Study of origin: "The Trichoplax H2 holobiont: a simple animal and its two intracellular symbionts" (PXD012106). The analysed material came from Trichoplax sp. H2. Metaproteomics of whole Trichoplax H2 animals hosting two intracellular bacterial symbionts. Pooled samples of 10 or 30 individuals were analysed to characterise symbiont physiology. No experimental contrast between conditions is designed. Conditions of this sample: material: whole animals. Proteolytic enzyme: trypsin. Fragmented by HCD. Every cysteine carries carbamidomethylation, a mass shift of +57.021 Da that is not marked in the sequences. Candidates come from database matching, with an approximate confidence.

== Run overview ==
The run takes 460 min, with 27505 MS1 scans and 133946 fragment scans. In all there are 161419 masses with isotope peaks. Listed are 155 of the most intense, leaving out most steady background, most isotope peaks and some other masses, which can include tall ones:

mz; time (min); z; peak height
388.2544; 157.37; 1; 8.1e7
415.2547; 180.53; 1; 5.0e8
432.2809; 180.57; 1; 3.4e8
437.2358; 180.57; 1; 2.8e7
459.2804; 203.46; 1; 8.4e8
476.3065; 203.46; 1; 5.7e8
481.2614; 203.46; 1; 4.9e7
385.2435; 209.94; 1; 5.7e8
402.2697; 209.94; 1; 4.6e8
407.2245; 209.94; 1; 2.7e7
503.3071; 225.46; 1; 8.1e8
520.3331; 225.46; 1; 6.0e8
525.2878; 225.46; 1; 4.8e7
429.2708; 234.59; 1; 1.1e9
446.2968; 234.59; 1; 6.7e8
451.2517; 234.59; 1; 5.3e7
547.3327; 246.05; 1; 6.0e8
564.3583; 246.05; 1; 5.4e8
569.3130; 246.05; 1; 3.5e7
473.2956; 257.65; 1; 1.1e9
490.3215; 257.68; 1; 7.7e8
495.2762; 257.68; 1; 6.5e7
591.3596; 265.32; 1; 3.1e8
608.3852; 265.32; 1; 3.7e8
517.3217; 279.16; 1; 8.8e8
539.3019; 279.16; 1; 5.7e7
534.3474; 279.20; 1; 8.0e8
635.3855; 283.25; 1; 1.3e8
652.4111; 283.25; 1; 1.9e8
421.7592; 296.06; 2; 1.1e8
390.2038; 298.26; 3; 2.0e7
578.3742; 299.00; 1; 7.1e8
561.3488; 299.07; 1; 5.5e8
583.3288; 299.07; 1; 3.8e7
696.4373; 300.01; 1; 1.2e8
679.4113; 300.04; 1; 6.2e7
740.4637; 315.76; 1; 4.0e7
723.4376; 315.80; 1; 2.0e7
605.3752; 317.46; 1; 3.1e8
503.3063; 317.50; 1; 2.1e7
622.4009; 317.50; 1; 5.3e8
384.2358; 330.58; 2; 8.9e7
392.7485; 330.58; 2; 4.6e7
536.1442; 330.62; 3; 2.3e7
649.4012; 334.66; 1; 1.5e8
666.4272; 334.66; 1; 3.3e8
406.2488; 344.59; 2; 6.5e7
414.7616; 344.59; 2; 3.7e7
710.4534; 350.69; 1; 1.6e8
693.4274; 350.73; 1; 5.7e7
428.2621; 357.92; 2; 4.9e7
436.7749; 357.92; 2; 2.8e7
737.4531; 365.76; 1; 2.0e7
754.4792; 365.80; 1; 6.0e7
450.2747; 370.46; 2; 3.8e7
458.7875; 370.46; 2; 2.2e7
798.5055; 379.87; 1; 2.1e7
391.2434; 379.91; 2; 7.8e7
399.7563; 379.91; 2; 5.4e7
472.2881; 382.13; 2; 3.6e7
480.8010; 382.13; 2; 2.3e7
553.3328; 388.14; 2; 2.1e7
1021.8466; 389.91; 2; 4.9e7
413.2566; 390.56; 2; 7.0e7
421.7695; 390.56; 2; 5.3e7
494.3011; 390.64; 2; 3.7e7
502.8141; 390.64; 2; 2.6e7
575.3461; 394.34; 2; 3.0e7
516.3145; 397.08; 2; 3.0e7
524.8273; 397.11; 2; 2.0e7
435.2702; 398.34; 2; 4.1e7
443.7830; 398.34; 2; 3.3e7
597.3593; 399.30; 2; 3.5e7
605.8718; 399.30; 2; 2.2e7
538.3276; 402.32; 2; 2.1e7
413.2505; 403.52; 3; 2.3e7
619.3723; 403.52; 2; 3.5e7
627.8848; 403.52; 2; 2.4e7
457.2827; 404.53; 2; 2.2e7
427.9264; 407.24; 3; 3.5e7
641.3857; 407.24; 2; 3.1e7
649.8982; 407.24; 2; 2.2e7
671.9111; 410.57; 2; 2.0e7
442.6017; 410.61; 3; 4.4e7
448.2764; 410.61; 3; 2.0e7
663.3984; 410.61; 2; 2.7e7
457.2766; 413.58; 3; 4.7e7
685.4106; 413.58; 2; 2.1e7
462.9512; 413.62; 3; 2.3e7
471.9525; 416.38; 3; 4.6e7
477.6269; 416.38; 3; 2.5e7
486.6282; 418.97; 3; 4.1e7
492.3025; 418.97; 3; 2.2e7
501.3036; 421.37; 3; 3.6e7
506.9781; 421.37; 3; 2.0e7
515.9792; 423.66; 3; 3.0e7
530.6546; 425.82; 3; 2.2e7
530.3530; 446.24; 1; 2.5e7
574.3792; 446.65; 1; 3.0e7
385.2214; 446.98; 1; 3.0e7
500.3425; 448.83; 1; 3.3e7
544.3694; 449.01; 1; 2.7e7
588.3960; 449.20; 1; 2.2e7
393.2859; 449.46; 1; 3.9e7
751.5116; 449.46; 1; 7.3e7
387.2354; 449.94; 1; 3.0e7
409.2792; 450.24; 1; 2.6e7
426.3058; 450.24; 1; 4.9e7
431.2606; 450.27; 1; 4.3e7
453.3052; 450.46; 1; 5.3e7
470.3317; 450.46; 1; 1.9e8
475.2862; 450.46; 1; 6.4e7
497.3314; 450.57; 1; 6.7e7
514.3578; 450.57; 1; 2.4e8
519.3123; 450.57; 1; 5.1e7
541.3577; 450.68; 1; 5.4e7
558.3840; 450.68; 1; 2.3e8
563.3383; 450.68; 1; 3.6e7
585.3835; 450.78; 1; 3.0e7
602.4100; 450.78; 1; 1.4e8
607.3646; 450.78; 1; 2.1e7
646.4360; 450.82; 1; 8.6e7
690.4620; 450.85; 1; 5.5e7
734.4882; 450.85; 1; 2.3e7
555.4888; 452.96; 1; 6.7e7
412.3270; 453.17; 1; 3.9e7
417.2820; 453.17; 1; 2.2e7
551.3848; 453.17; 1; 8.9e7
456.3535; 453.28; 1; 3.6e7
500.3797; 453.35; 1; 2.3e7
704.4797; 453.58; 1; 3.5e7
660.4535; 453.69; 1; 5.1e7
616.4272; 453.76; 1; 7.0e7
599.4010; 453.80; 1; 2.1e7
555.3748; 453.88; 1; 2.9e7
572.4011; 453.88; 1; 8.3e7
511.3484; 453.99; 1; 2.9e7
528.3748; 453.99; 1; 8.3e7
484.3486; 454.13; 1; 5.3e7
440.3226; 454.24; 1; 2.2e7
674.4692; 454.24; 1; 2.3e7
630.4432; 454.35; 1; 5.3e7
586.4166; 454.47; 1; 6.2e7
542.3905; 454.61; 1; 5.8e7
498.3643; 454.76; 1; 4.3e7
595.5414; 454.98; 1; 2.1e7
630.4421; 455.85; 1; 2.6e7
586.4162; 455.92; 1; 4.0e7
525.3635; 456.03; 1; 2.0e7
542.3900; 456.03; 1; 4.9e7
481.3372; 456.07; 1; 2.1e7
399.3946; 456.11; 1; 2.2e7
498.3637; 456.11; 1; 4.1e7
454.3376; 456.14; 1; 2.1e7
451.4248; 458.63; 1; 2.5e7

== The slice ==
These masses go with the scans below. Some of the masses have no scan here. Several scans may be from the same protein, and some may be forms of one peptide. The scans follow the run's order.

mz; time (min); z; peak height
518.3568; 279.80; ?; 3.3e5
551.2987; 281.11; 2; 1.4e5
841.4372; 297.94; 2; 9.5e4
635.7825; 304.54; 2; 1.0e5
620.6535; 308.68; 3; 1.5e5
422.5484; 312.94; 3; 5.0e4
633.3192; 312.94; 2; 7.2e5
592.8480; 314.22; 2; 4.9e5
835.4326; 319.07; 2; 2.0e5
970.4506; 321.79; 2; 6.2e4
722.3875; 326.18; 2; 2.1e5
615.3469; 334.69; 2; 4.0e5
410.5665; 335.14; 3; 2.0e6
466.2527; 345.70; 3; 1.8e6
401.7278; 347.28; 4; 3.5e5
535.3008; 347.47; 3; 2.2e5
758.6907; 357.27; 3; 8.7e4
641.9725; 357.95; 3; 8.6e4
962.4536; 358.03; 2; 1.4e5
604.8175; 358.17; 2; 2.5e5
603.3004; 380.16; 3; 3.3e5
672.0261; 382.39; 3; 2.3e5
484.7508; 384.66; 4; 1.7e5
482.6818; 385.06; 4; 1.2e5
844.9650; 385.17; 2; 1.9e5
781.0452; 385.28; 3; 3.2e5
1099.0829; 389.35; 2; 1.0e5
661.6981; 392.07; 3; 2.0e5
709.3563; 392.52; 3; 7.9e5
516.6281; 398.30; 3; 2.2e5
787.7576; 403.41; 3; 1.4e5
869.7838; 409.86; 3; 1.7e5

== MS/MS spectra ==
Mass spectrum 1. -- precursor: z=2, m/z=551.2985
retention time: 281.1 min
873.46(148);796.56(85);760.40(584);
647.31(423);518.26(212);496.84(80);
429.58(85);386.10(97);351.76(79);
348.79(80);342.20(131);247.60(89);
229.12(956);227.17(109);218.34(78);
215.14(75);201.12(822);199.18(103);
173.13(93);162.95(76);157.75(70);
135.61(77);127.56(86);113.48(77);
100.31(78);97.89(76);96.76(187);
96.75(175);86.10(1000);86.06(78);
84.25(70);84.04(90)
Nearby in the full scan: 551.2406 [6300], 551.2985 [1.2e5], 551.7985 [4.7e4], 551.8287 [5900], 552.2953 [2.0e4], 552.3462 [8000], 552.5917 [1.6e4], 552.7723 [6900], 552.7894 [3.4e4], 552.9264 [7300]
Ion assignments: {"imm E-H2O": 84.04, "imm L/I": 86.10, "IL-CO internal": 199.18, "a2": 201.12, "IL internal": 227.17, "b2": 229.12, "b3": 342.20, "y4": 518.26, "y5": 647.31, "y6": 760.40, "y7": 873.46}
Peptide matches:
1. VEILETNQR, probability 99%

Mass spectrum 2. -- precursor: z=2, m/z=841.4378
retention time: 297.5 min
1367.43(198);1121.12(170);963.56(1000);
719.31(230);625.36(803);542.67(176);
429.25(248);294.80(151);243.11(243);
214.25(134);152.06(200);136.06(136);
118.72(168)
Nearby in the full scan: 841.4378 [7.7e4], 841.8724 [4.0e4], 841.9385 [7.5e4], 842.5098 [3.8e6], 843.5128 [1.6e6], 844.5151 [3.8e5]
Ion assignments: {"b2": 243.11, "y4": 429.25, "y6": 625.36, "b6": 719.31, "y9": 963.56}
Peptide matches:
1. NQNSFQPIQPVGPQK, probability 90%

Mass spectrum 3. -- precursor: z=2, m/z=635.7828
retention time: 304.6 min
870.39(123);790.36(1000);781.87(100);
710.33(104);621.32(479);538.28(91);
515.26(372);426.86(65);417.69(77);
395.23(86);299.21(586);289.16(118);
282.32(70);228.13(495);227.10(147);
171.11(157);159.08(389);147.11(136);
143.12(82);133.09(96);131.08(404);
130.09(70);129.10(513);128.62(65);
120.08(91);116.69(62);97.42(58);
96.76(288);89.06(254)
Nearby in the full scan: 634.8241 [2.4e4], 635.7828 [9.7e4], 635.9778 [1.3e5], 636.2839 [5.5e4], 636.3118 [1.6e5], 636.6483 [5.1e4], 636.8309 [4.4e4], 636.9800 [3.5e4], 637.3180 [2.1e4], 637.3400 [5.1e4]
Ion assignments: {"imm F": 120.08, "y1-H2O": 129.10, "y1-NH3": 130.09, "a2": 131.08, "y1": 147.11, "b2": 159.08, "y3": 395.23, "y5": 621.32}
Peptide matches:
1. SADNFDPEFTK, probability 90%

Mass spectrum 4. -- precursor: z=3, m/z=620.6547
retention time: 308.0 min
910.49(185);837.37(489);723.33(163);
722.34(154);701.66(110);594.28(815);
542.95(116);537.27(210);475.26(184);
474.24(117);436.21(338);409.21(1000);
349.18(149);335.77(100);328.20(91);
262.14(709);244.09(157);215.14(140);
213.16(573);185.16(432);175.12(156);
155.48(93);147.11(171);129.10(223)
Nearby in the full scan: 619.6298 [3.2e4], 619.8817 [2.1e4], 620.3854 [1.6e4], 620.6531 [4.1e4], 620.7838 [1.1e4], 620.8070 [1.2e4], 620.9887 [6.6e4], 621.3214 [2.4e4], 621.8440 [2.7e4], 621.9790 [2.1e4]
Ion assignments: {"y1": 175.12, "y3": 349.18, "y4": 436.21, "y5": 537.27, "y6": 594.28, "y7": 722.34, "y8": 837.37}
Peptide matches:
1. [Acetyl]-ASSKGPLVGAIDQGTSSSR, probability 90%

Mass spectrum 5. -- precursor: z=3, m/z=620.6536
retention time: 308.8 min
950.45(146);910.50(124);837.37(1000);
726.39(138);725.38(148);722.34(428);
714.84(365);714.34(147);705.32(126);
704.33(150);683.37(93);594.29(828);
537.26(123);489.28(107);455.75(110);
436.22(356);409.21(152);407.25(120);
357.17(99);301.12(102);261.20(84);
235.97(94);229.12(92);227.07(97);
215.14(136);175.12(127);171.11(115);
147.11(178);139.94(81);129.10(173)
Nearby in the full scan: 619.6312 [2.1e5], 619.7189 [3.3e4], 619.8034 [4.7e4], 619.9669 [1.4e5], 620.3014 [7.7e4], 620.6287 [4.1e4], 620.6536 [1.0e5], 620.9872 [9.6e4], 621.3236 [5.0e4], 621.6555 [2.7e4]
Same precursor as scan 4. Shared peaks include that scan's y1, y4, y5, y6, y7 and y8.
Ion assignments: {"y1": 175.12, "IDQ internal": 357.17, "y4": 436.22, "b10 2+": 455.75, "y5": 537.26, "y6": 594.29, "b7": 683.37, "y7-H2O": 704.33, "y7-NH3": 705.32, "y7": 722.34, "y8": 837.37, "b10": 910.50, "y9": 950.45}
Peptide matches:
1. [Acetyl]-ASSKGPLVGAIDQGTSSSR, probability 90%

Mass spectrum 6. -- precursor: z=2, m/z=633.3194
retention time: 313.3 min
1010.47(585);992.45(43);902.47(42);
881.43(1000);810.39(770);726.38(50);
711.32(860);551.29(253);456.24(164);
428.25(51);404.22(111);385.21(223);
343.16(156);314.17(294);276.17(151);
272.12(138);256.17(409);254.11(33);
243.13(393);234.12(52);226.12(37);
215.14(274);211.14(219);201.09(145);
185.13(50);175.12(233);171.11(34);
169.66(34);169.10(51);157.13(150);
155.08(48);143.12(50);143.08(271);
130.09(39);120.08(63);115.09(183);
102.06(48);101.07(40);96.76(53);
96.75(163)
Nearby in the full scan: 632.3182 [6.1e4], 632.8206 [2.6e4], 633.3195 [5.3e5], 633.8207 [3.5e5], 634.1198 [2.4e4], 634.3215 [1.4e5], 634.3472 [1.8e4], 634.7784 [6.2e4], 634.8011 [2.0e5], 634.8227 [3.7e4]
Ion assignments: {"imm Q": 101.07, "imm E": 102.06, "a2": 115.09, "imm F": 120.08, "b2": 143.08, "AV-CO internal": 143.12, "AI-CO internal": 157.13, "AV internal": 171.11, "y1": 175.12, "AI internal": 185.13, "EA internal": 201.09, "IE-CO internal": 215.14, "IE internal": 243.13, "b3": 256.17, "y2": 276.17, "AIE internal": 314.17, "b4": 385.21, "y3": 404.22, "a5": 428.25, "b5": 456.24, "y4": 551.29, "y5": 711.32, "y6": 810.39, "y7": 881.43, "y8": 1010.47}
Peptide matches:
1. AAIEAVCFQTR, probability 99%

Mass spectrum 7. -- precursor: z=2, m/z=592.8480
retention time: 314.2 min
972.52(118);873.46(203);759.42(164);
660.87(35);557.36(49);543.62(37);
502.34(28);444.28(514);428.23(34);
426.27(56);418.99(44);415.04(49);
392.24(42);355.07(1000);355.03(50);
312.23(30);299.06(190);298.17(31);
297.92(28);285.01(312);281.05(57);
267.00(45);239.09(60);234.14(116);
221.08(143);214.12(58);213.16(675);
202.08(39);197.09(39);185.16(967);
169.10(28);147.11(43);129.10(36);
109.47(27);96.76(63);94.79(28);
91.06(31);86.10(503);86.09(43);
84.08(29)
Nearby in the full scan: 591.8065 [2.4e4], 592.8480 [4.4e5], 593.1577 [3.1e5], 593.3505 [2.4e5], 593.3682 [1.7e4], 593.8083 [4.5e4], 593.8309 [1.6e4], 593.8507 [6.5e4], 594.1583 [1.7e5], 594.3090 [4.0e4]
Ion assignments: {"imm K-NH3": 84.08, "imm L/I": 86.10, "y1-H2O": 129.10, "y1": 147.11, "a2": 185.16, "NS internal": 202.08, "b2": 213.16, "VN internal": 214.12, "y2": 234.14, "PLS internal": 298.17, "b3": 312.23, "b4": 426.27, "y8-H2O 2+": 428.23, "y4": 444.28, "y5": 557.36, "y7": 759.42, "y8": 873.46, "y9": 972.52}
Peptide matches:
1. LVVNSDIPLSK, probability 99%

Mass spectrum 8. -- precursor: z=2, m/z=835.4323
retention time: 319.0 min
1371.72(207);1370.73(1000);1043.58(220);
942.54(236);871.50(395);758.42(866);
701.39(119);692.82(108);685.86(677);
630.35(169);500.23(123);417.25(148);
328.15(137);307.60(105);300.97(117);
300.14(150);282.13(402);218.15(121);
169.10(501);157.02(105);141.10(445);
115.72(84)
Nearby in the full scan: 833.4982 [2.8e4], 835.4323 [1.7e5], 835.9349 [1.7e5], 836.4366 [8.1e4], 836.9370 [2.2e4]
Ion assignments: {"a2": 141.10, "b2": 169.10, "y2": 218.15, "b3-H2O": 282.13, "b3": 300.14, "PET internal": 328.15, "y5": 417.25, "PETTA internal": 500.23, "y8": 630.35, "y16 2+": 685.86, "y9": 701.39, "y10": 758.42, "y11": 871.50, "y12": 942.54, "y13": 1043.58, "y16": 1370.73}
Peptide matches:
1. APMPETTALGAAAAAGAAK, probability 99%

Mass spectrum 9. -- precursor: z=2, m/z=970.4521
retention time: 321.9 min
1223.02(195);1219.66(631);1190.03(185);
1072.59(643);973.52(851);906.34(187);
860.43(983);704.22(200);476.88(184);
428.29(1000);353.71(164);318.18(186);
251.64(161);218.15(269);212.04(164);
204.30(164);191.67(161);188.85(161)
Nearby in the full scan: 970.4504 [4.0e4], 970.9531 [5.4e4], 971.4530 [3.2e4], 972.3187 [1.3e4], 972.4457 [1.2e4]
Ion assignments: {"y2": 218.15, "AFV internal": 318.18, "y4": 428.29, "b7-NH3": 704.22, "y8": 860.43, "y9": 973.52, "y10": 1072.59, "y11": 1219.66}
Peptide matches:
1. NSGDM[Oxidation]EAFVISSEEPIAK, probability 90%

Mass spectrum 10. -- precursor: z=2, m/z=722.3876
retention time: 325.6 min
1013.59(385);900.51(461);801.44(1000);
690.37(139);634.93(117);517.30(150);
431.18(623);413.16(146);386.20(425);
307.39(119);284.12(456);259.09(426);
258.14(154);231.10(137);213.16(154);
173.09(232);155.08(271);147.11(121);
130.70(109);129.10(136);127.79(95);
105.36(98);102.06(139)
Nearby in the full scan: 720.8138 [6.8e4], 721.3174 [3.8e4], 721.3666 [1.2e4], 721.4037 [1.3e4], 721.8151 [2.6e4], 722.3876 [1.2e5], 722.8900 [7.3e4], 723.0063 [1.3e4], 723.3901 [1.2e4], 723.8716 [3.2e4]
Ion assignments: {"imm E": 102.06, "y1-H2O": 129.10, "y1": 147.11, "b2-H2O": 155.08, "b2": 173.09, "IV internal": 213.16, "TE internal": 231.10, "y2-NH3": 258.14, "EE internal": 259.09, "b3-H2O": 284.12, "y3-H2O": 386.20, "b4-H2O": 413.16, "b4": 431.18, "y4": 517.30, "y7": 801.44, "y8": 900.51, "y9": 1013.59}
Peptide matches:
1. ATEEIVGNIIEQK, probability 99%

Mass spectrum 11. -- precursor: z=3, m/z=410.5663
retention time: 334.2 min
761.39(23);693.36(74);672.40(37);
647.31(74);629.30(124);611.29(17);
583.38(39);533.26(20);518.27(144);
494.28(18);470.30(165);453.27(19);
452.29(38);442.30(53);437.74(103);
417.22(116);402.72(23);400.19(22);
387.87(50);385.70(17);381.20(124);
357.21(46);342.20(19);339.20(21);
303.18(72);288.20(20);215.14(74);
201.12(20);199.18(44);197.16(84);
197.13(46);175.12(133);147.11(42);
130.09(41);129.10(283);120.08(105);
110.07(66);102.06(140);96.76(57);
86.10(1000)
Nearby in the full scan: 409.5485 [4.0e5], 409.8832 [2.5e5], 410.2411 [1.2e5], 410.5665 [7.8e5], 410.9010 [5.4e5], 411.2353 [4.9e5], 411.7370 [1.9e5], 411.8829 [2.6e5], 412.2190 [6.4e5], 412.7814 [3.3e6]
Relative to scan 1, this peptide measures about 128.09 Da heavier. The peaks in common include that scan's y4 and y5. Shifted by that mass: that scan's b2 to 357.21 (b3 here), b3 to 470.30 (b4 here).
Ion assignments: {"imm L/I": 86.10, "imm E": 102.06, "y1": 175.12, "y2": 303.18, "b3-H2O": 339.20, "VEI internal": 342.20, "b3": 357.21, "y3-NH3": 400.19, "y3": 417.22, "a4": 442.30, "b4-H2O": 452.29, "b4-NH3": 453.27, "b4": 470.30, "y4": 518.27, "b5": 583.38, "y5-H2O": 629.30, "y5": 647.31}
Peptide matches:
1. KVEILETNQR, probability 99%

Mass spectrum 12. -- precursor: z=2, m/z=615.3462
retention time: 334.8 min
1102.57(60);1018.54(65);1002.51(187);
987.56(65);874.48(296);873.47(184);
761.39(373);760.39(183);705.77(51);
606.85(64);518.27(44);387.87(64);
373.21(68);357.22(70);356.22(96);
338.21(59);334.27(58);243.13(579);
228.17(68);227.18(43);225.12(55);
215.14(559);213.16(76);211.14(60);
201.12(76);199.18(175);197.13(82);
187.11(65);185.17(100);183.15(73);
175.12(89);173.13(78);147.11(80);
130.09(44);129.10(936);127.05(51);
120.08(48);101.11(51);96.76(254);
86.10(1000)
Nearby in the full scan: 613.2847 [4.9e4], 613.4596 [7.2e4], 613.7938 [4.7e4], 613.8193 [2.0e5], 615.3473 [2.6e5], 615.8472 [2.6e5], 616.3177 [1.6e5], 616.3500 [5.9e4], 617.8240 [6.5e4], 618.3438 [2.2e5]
Same neutral mass as scan 11, in a different charge state. Shared peaks include scan 11's b3, y1 and y4.
Ion assignments: {"imm L/I": 86.10, "a1": 101.11, "y1": 175.12, "b2-NH3": 211.14, "b2": 228.17, "EIL-H2O internal": 338.21, "EIL internal": 356.22, "b3": 357.22, "y4": 518.27, "y6": 760.39, "y7": 873.47, "y8": 1002.51}
Peptide matches:
1. KVEILETNQR, probability 95%

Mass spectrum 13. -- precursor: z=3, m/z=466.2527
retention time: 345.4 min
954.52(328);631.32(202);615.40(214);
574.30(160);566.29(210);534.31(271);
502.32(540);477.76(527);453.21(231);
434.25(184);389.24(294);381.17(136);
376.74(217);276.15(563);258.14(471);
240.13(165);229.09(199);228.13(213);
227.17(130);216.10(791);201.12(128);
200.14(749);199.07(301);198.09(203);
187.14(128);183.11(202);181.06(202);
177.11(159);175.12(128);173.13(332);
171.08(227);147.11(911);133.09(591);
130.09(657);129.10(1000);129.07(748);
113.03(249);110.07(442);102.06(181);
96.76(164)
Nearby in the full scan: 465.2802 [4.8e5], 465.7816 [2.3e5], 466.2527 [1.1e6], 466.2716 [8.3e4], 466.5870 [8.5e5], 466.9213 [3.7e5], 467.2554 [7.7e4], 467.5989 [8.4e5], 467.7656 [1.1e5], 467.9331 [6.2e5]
Ion assignments: {"imm E": 102.06, "imm H": 110.07, "y1-H2O": 129.10, "y1-NH3": 130.09, "y1": 147.11, "LS-CO internal": 173.13, "LS-H2O internal": 183.11, "b2-H2O": 198.09, "b2-NH3": 199.07, "NL-CO internal": 200.14, "LS internal": 201.12, "b2": 216.10, "II internal": 227.17, "NL internal": 228.13, "NN internal": 229.09, "y2-H2O": 258.14, "y2": 276.15, "y6 2+": 376.74, "y3": 389.24, "y7 2+": 434.25, "LSDH internal": 453.21, "y8 2+": 477.76, "y4": 502.32, "y9 2+": 534.31, "y5": 615.40, "y8": 954.52}
Peptide matches:
1. TNNLSDHIIIEK, probability 99%

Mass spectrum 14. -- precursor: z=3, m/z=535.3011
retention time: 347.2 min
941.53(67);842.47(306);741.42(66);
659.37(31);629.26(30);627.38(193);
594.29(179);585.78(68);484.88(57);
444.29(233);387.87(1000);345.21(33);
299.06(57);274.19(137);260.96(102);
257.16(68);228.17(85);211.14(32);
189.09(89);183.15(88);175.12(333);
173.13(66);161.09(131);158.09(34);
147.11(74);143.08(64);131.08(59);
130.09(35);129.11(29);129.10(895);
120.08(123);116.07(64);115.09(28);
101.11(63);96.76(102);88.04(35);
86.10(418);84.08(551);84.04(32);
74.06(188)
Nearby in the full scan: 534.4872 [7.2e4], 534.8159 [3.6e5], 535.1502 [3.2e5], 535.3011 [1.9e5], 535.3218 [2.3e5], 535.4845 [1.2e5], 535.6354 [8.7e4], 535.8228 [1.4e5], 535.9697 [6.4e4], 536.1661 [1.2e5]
Ion assignments: {"y1 2+": 74.06, "imm K-NH3": 84.08, "imm L/I": 86.10, "imm D": 88.04, "imm K": 101.11, "y2-NH3 2+": 116.07, "y1-H2O": 129.10, "y1-NH3": 130.09, "y1": 147.11, "a2": 161.09, "b2": 189.09, "y3": 345.21, "y6": 659.37, "y7-NH3": 741.42}
Peptide matches:
1. TSTTVDKLVDKAPTK, probability 90%

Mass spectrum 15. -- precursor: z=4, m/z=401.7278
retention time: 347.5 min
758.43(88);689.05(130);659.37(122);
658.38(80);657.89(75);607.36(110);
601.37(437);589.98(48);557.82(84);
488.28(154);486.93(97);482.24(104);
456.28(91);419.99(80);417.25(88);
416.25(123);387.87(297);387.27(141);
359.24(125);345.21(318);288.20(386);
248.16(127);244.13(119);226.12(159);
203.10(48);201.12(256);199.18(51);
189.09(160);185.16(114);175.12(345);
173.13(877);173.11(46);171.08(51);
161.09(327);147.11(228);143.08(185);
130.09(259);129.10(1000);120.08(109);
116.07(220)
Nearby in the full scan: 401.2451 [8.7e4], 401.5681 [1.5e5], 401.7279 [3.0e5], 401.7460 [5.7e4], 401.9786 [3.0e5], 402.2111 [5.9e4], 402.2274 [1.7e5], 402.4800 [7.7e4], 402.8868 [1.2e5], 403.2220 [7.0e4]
The same neutral mass as scan 14, in a different charge state and at about the same time. Shared peaks include that scan's b2, y1, y3 and y6.
Ion assignments: {"y2-NH3 2+": 116.07, "y1-H2O": 129.10, "y1-NH3": 130.09, "y1": 147.11, "a2": 161.09, "b2-H2O": 171.08, "y3 2+": 173.11, "b2": 189.09, "y2": 248.16, "y3": 345.21, "y4": 416.25, "VDKL internal": 456.28, "y10 2+": 557.82, "y11 2+": 607.36, "y12 2+": 657.89, "y6": 659.37, "y7": 758.43}
Peptide matches:
1. TSTTVDKLVDKAPTK, probability 99%

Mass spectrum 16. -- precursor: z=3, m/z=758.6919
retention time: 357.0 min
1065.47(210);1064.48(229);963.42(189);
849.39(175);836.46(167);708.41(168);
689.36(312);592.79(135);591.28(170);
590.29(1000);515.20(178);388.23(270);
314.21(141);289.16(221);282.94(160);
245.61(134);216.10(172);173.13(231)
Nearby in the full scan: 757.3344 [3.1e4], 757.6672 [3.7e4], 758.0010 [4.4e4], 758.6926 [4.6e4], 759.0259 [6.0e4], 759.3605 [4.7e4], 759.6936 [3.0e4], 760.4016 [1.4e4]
Ion assignments: {"a2": 173.13, "TN internal": 216.10, "y2": 289.16, "y3": 388.23, "y5": 590.29, "y6": 689.36, "b7": 708.41, "b8": 836.46, "y7": 849.39, "y8": 963.42, "y9": 1064.48}
Peptide matches:
1. SLTGHLVQDCVTNCVSDVNR, probability 90%

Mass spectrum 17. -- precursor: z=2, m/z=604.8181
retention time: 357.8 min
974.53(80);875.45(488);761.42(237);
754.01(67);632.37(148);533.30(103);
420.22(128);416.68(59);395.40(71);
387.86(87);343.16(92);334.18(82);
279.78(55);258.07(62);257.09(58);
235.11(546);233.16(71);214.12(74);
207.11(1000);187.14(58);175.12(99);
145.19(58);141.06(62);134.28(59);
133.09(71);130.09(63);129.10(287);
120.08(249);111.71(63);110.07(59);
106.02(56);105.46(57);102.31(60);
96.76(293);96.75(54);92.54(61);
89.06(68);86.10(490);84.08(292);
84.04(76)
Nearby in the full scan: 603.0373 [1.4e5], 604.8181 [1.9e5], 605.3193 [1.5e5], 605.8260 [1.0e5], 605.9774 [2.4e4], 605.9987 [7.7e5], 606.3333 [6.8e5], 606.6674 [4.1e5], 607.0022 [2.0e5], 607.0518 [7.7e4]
Ion assignments: {"imm E-H2O": 84.04, "imm L/I": 86.10, "imm F": 120.08, "y1": 175.12, "a2": 207.11, "VN internal": 214.12, "b2": 235.11, "b3": 334.18, "VNE internal": 343.16, "y4": 420.22, "y5": 533.30, "y6": 632.37, "y7": 761.42, "y8": 875.45, "y9": 974.53}
Peptide matches:
1. SFVNEVLTGSR, probability 99%

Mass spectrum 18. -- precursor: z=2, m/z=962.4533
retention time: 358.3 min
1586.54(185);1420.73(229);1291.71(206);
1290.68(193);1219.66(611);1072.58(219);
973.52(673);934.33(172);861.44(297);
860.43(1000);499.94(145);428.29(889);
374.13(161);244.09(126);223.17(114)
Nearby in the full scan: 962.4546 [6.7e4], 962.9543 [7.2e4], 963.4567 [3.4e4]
Relative to scan 9, the neutral mass is about 16.00 Da lighter. The peaks in common include that scan's y4, y8, y9, y10 and y11.
Ion assignments: {"b4": 374.13, "y4": 428.29, "y8": 860.43, "y9": 973.52, "y10": 1072.58, "y11": 1219.66, "y12": 1290.68}
Peptide matches:
1. NSGDMEAFVISSEEPIAK, probability 90%

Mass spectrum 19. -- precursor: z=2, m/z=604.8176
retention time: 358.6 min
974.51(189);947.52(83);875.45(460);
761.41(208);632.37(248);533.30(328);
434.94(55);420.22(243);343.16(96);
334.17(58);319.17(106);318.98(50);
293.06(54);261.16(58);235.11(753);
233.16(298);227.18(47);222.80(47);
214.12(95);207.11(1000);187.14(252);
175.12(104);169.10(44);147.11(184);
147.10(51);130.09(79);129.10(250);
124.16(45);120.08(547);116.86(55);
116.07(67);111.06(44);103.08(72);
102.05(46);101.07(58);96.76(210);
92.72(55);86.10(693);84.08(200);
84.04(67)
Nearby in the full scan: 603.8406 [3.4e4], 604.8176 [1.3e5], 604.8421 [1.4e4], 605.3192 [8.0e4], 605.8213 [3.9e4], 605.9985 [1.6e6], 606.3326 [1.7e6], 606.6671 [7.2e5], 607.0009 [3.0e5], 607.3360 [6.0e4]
Same precursor as scan 17. Recurring here: that scan's b3, y1, y4, y5, y6, y7, y8 and y9.
Ion assignments: {"imm E-H2O": 84.04, "imm L/I": 86.10, "imm E": 102.05, "imm F": 120.08, "y1": 175.12, "a2": 207.11, "VN internal": 214.12, "b2": 235.11, "y3": 319.17, "b3": 334.17, "VNE internal": 343.16, "y4": 420.22, "y5": 533.30, "y6": 632.37, "y7": 761.41, "y8": 875.45, "y9": 974.51}
Peptide matches:
1. SFVNEVLTGSR, probability 99%

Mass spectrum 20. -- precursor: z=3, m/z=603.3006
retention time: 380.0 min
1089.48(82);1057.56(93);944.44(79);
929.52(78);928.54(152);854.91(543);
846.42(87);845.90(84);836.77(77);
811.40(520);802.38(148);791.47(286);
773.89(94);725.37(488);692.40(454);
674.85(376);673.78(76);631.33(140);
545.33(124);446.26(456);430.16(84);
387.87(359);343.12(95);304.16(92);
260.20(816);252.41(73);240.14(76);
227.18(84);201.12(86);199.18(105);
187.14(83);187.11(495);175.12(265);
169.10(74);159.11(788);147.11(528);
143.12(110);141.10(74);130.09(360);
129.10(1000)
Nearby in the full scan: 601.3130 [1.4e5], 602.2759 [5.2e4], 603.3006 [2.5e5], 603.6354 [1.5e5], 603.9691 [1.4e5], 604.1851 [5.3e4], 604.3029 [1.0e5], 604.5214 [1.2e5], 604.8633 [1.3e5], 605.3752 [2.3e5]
Ion assignments: {"y1-H2O": 129.10, "y1-NH3": 130.09, "y1": 147.11, "a2": 159.11, "b2-H2O": 169.10, "b2": 187.11, "y2": 260.20, "y4": 446.26, "y5": 545.33, "y11 2+": 631.33, "y12 2+": 674.85, "y6": 692.40, "y13 2+": 725.37, "y14-H2O 2+": 773.89, "y7": 791.47, "y15-H2O 2+": 802.38, "y15 2+": 811.40, "y16-H2O 2+": 845.90, "y16-NH3 2+": 846.42, "y16 2+": 854.91, "y8": 928.54, "y9": 1057.56}
Peptide matches:
1. VSGDTSGFEHVFVGELK, probability 99%

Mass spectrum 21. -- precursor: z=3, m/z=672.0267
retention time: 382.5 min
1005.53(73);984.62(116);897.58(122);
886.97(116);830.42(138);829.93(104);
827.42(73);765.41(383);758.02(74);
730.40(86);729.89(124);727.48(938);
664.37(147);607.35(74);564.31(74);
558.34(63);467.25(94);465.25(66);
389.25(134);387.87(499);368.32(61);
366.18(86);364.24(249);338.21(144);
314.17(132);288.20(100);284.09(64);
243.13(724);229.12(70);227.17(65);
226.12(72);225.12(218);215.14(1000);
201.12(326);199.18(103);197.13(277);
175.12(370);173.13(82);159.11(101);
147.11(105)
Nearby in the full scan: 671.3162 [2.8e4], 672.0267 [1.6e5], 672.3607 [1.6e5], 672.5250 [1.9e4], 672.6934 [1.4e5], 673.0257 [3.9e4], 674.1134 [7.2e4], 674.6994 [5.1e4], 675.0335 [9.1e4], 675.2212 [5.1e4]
Ion assignments: {"y1": 175.12, "LL-CO internal": 199.18, "a2": 215.14, "b2-H2O": 225.12, "LL internal": 227.17, "b2": 243.13, "y2": 288.20, "LEA internal": 314.17, "b3-H2O": 338.21, "y6 2+": 364.24, "y3": 389.25, "b4-H2O": 467.25, "y11 2+": 607.35, "y12 2+": 664.37, "y6": 727.48, "y13 2+": 729.89, "y14 2+": 765.41, "y15 2+": 829.93, "y15 2+ M+1": 830.42, "y8": 897.58, "y9": 984.62}
Peptide matches:
1. ELLEAMNNDSGIPLKTLR, probability 99%

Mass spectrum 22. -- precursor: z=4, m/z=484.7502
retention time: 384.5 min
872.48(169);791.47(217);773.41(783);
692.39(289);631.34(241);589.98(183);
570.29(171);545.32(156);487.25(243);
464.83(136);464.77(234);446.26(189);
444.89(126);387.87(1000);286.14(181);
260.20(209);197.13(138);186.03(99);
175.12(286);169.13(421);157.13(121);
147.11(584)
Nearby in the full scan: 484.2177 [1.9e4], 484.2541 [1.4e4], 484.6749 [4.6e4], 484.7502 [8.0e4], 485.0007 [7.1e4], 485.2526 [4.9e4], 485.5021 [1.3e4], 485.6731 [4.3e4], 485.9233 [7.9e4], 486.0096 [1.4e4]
Against scan 20, this peptide measures about 128.09 Da heavier. The peaks in common include scan 20's y1, y2, y4, y5, y6, y7 and y11 2+.
Ion assignments: {"y1": 147.11, "y2": 260.20, "b6-NH3 2+": 286.14, "y4": 446.26, "y8 2+": 464.77, "b5": 487.25, "y5": 545.32, "y11 2+": 631.34, "y6": 692.39, "y7": 791.47}
Peptide matches:
1. KVSGDTSGFEHVFVGELK, probability 99%

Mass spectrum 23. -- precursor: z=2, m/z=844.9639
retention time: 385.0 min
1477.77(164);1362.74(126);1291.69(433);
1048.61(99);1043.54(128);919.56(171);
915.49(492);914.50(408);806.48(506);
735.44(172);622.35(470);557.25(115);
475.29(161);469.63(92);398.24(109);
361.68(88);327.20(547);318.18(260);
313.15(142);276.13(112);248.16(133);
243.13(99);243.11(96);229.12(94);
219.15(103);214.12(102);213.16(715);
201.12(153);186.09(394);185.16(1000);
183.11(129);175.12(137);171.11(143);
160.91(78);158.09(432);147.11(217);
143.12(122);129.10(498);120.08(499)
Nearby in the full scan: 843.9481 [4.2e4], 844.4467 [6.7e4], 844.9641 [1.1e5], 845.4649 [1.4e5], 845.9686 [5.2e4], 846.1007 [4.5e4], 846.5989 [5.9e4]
Ion assignments: nothing assigned
Peptide matches: no peptide assigned

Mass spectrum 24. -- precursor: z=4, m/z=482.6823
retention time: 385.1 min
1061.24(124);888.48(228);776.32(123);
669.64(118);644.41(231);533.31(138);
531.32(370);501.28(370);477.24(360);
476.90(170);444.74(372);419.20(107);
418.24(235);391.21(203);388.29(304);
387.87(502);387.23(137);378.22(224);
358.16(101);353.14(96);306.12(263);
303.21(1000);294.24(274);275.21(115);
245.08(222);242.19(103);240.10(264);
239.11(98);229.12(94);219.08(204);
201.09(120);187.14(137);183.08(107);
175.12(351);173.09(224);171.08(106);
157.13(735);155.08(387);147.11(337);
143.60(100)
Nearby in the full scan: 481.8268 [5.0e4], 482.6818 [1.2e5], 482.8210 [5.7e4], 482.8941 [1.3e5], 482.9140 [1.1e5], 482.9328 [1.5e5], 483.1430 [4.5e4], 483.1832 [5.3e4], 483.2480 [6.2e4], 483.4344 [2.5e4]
Ion assignments: nothing assigned
Peptide matches: not identified

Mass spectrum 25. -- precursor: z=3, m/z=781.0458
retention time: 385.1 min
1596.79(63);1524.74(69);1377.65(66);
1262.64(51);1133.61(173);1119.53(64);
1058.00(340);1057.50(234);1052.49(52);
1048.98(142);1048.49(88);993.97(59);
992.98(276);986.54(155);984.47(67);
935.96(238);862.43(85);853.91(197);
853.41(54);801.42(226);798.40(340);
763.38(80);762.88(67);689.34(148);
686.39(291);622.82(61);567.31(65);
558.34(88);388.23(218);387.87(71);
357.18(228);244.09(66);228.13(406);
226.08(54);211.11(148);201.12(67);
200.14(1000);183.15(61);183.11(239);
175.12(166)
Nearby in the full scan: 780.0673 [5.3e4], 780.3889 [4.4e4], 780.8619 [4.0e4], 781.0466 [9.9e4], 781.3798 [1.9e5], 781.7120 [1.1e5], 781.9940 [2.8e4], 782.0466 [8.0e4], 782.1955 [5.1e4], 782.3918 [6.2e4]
Ion assignments: {"y1": 175.12, "a2": 200.14, "b2-NH3": 211.11, "EN-H2O internal": 226.08, "b2": 228.13, "EN internal": 244.09, "b3": 357.18, "y3": 388.23, "y5": 558.34, "y10 2+": 567.31, "y11-H2O 2+": 622.82, "y6": 686.39, "y12 2+": 689.34, "y13 2+": 762.88, "y13 2+ M+1": 763.38, "y14 2+": 798.40, "y7": 801.42, "y15-H2O 2+": 853.41, "y15-NH3 2+": 853.91, "y15 2+": 862.43, "y16 2+": 935.96, "y17-NH3 2+": 984.47, "y9": 986.54, "y17 2+": 992.98, "y18-H2O 2+": 1048.49, "y18-NH3 2+": 1048.98, "y18 2+": 1057.50, "y18 2+ M+1": 1058.00, "y10": 1133.61, "y11": 1262.64, "y12": 1377.65, "y13": 1524.74}
Peptide matches:
1. NLENFQAFDEFGKDQGINVR, probability 99%

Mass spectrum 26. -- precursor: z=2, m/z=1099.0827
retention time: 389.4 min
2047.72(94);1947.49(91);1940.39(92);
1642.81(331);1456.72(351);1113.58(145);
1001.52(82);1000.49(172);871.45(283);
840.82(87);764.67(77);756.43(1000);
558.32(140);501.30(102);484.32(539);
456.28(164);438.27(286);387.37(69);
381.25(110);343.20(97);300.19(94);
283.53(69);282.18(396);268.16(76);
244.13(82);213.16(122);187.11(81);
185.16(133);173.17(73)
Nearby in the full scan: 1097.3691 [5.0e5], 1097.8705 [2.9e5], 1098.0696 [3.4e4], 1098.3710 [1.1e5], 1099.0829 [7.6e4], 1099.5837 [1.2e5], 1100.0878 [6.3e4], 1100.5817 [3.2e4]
Ion assignments: {"a2": 185.16, "VS internal": 187.11, "b2": 213.16, "SVG internal": 244.13, "b3-H2O": 282.18, "b3": 300.19, "VSVG internal": 343.20, "b4-H2O": 381.25, "b5-H2O": 438.27, "b5": 456.28, "y5": 501.30, "y6": 558.32, "y8": 756.43, "y9": 871.45, "y10": 1000.49, "y11": 1113.58, "y14": 1456.72, "y16": 1642.81}
Peptide matches:
1. IVSVGVSVDDLLEDPTGPSGLK, probability 99%

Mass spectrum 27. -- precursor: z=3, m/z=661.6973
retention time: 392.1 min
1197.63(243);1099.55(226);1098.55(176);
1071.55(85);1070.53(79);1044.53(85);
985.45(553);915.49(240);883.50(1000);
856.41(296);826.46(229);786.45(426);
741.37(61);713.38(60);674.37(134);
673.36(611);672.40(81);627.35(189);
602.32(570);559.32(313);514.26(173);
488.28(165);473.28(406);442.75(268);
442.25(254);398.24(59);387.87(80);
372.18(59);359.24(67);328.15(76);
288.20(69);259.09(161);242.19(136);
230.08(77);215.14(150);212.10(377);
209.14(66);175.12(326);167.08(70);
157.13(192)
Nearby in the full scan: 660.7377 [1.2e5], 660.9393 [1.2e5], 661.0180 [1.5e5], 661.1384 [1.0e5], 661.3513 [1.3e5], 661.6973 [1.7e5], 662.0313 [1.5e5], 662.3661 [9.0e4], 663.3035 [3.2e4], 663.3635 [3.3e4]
Ion assignments: {"y1": 175.12, "b2": 242.19, "EE internal": 259.09, "y2": 288.20, "PET internal": 328.15, "IEE internal": 372.18, "y4": 473.28, "y9-NH3 2+": 514.26, "y5": 602.32, "y11-NH3 2+": 627.35, "y6": 673.36, "b7": 713.38, "y7": 786.45, "b8": 826.46, "y8": 915.49, "y9": 1044.53, "b11": 1197.63}
Peptide matches:
1. LKPETSGIIEELAEANIR, probability 99%

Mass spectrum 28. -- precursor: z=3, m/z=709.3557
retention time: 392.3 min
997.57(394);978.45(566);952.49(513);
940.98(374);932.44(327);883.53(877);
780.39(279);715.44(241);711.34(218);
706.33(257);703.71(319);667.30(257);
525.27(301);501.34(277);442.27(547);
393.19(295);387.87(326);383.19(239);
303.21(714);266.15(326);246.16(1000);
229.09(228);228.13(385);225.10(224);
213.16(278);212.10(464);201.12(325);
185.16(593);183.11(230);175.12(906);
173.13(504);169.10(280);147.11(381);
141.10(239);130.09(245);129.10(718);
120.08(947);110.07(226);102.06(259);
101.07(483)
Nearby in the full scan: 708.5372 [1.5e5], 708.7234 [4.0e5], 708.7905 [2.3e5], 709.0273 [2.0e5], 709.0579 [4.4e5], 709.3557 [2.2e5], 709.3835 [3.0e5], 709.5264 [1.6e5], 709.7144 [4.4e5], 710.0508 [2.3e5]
Ion assignments: {"imm E": 102.06, "y1": 175.12, "a2": 185.16, "b2": 213.16, "y3": 393.19, "b9 2+": 525.27, "b8": 952.49, "y8": 978.45}
Peptide matches:
1. VLNERPENPVDILEDMSR, probability 90%

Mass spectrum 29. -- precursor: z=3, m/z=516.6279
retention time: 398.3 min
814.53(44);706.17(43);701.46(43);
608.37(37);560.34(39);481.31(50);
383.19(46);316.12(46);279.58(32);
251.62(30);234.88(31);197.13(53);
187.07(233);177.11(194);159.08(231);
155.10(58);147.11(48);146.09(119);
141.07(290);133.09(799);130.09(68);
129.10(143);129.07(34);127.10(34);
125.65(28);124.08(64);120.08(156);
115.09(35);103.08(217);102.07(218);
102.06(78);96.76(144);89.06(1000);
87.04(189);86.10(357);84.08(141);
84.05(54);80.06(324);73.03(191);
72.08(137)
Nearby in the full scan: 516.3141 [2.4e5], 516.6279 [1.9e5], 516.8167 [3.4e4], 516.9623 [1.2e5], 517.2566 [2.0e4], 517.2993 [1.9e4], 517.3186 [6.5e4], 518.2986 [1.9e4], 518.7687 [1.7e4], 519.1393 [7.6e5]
Ion assignments: {"imm E-H2O": 84.05, "imm K-NH3": 84.08, "imm L/I": 86.10, "imm E": 102.06, "imm F": 120.08, "y1-H2O": 129.10, "y1-NH3": 130.09, "y1": 147.11, "a2": 159.08, "b2": 187.07, "b3": 316.12, "y8 2+": 481.31, "y10 2+": 560.34, "y11-NH3 2+": 608.37, "y6": 701.46, "y7": 814.53}
Peptide matches:
1. ADELGTFLLKELAK, probability 99%

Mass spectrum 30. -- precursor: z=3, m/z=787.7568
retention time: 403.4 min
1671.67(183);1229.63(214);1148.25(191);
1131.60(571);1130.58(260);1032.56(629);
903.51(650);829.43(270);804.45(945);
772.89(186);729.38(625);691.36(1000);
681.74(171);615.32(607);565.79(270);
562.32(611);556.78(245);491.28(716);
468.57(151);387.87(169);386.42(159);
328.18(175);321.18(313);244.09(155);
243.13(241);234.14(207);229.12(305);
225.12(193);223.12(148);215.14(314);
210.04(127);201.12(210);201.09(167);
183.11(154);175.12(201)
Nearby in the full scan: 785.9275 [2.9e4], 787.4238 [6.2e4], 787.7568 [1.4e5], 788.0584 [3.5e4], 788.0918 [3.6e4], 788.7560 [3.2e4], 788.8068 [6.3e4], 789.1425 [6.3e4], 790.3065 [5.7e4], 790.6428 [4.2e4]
Ion assignments: {"LS-H2O internal": 183.11, "EA internal": 201.09, "LS internal": 201.12, "a2": 215.14, "b2-H2O": 225.12, "DL internal": 229.12, "y2": 234.14, "b2": 243.13, "y3": 321.18, "VVE internal": 328.18, "y5": 491.28, "b11-H2O 2+": 556.78, "y6": 562.32, "b11 2+": 565.79, "b12 2+": 615.32, "y7": 691.36, "b14 2+": 729.38, "y8": 804.45, "y9": 903.51, "y10": 1032.56, "b12": 1229.63}
Peptide matches:
1. EIASQSKDLSAVVEVLEAGLSSK isolated at M+1, probability 99%

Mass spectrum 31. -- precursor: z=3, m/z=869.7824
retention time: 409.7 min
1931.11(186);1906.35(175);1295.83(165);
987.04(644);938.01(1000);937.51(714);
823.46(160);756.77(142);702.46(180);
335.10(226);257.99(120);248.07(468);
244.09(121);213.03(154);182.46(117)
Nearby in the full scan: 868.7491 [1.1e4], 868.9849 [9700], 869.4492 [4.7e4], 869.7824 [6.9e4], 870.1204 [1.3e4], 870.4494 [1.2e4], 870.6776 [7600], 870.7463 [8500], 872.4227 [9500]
Ion assignments: {"DQ internal": 244.09, "b2": 248.07, "b3": 335.10, "y6": 702.46, "y16 2+": 937.51, "y16 2+ M+1": 938.01, "y17 2+": 987.04}
Peptide matches:
1. SCSADLVTQTDQEVEKLIISTLR isolated at M+1, probability 60%

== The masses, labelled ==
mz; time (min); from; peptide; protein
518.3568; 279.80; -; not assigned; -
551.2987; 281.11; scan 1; VEILETNQR; Peptidyl-prolyl cis-trans isomerase (B3RS45)
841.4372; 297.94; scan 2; NQNSFQPIQPVGPQK; SH3 domain-containing protein (B3RW62)
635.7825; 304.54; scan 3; SADNFDPEFTK; Protein kinase C (B3RQ26)
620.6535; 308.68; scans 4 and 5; [Acetyl]-ASSKGPLVGAIDQGTSSSR; Probable glycerol kinase (B3RIG4)
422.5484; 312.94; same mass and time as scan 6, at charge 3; AAIEAVCFQTR; Probable glycerol kinase (B3RIG4)
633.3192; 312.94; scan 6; AAIEAVCFQTR; Probable glycerol kinase (B3RIG4)
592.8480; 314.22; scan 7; LVVNSDIPLSK; Large ribosomal subunit protein eL22 (B3RI65)
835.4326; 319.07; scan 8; APMPETTALGAAAAAGAAK; Probable glycerol kinase (B3RIG4)
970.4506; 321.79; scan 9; NSGDM[Oxidation]EAFVISSEEPIAK; Alanine--tRNA ligase (B3RVT0)
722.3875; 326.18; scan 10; ATEEIVGNIIEQK; Alanine--tRNA ligase (B3RVT0)
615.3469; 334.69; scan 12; KVEILETNQR; Peptidyl-prolyl cis-trans isomerase (B3RS45)
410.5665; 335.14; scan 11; KVEILETNQR; Peptidyl-prolyl cis-trans isomerase (B3RS45)
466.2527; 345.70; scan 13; TNNLSDHIIIEK; Large ribosomal subunit protein eL22 (B3RI65)
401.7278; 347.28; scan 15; TSTTVDKLVDKAPTK; Probable glycerol kinase (B3RIG4)
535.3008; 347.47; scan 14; TSTTVDKLVDKAPTK; Probable glycerol kinase (B3RIG4)
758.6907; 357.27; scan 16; SLTGHLVQDCVTNCVSDVNR; Protein FAM136A (B3S309)
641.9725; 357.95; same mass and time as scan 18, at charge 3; NSGDMEAFVISSEEPIAK; Alanine--tRNA ligase (B3RVT0)
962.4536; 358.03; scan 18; NSGDMEAFVISSEEPIAK; Alanine--tRNA ligase (B3RVT0)
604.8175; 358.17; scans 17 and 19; SFVNEVLTGSR; Alanine--tRNA ligase (B3RVT0)
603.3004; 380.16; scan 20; VSGDTSGFEHVFVGELK; Uridylate-specific endoribonuclease (B3S1B2)
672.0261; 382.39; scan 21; ELLEAMNNDSGIPLKTLR; Probable glycerol kinase (B3RIG4)
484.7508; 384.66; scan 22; KVSGDTSGFEHVFVGELK; Uridylate-specific endoribonuclease (B3S1B2)
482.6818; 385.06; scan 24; not assigned; -
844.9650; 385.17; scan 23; not assigned; -
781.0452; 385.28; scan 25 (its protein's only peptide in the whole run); NLENFQAFDEFGKDQGINVR; ENTH domain-containing protein (B3S2W7) (rests on one peptide)
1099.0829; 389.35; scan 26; IVSVGVSVDDLLEDPTGPSGLK; Alanine--tRNA ligase (B3RVT0)
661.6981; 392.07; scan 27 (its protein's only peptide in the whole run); LKPETSGIIEELAEANIR; P-type ATPase A domain-containing protein (B3RZ93) (rests on one peptide)
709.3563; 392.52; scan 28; VLNERPENPVDILEDMSR; Radial spokehead-like protein (B3SAG7)
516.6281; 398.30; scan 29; ADELGTFLLKELAK; Alanine--glyoxylate aminotransferase 2, mitochondrial (B3RJD8)
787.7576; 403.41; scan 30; EIASQSKDLSAVVEVLEAGLSSK isolated at M+1; Alanine--tRNA ligase (B3RVT0)
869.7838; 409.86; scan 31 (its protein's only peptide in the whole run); SCSADLVTQTDQEVEKLIISTLR isolated at M+1 (uncertain); Inositol-1-monophosphatase (B3RIZ8), if the peptide is right (rests on one peptide)

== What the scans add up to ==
- Scans 1, 11 and 12: 2 peptides of Peptidyl-prolyl cis-trans isomerase (TRIADDRAFT_54469, B3RS45, Trichoplax adhaerens). These scans cover residues 148-157 of its 183 residues.
- Scans 4, 5, 6, 8, 14, 15 and 21: 5 peptides of Probable glycerol kinase (TRIADDRAFT_20207, B3RIG4, Trichoplax adhaerens). These scans cover residues 2-20, 115-129, 392-420 and 446-464 of its 515 residues.
- Scans 7 and 13: 2 peptides of Large ribosomal subunit protein eL22 (TRIADDRAFT_18459, B3RI65, Trichoplax adhaerens). These scans cover residues 41-52 and 57-67 of its 112 residues.
- Scans 9, 10, 17, 18, 19, 26 and 30: 5 peptides of Alanine--tRNA ligase (TRIADDRAFT_23916, B3RVT0, Trichoplax adhaerens). These scans cover residues 514-524, 648-660, 693-714, 727-744 and 841-863 of its 959 residues.
- Scans 20 and 22: 2 peptides of Uridylate-specific endoribonuclease (TRIADDRAFT_37961, B3S1B2, Trichoplax adhaerens). These scans cover residues 158-175 of its 286 residues.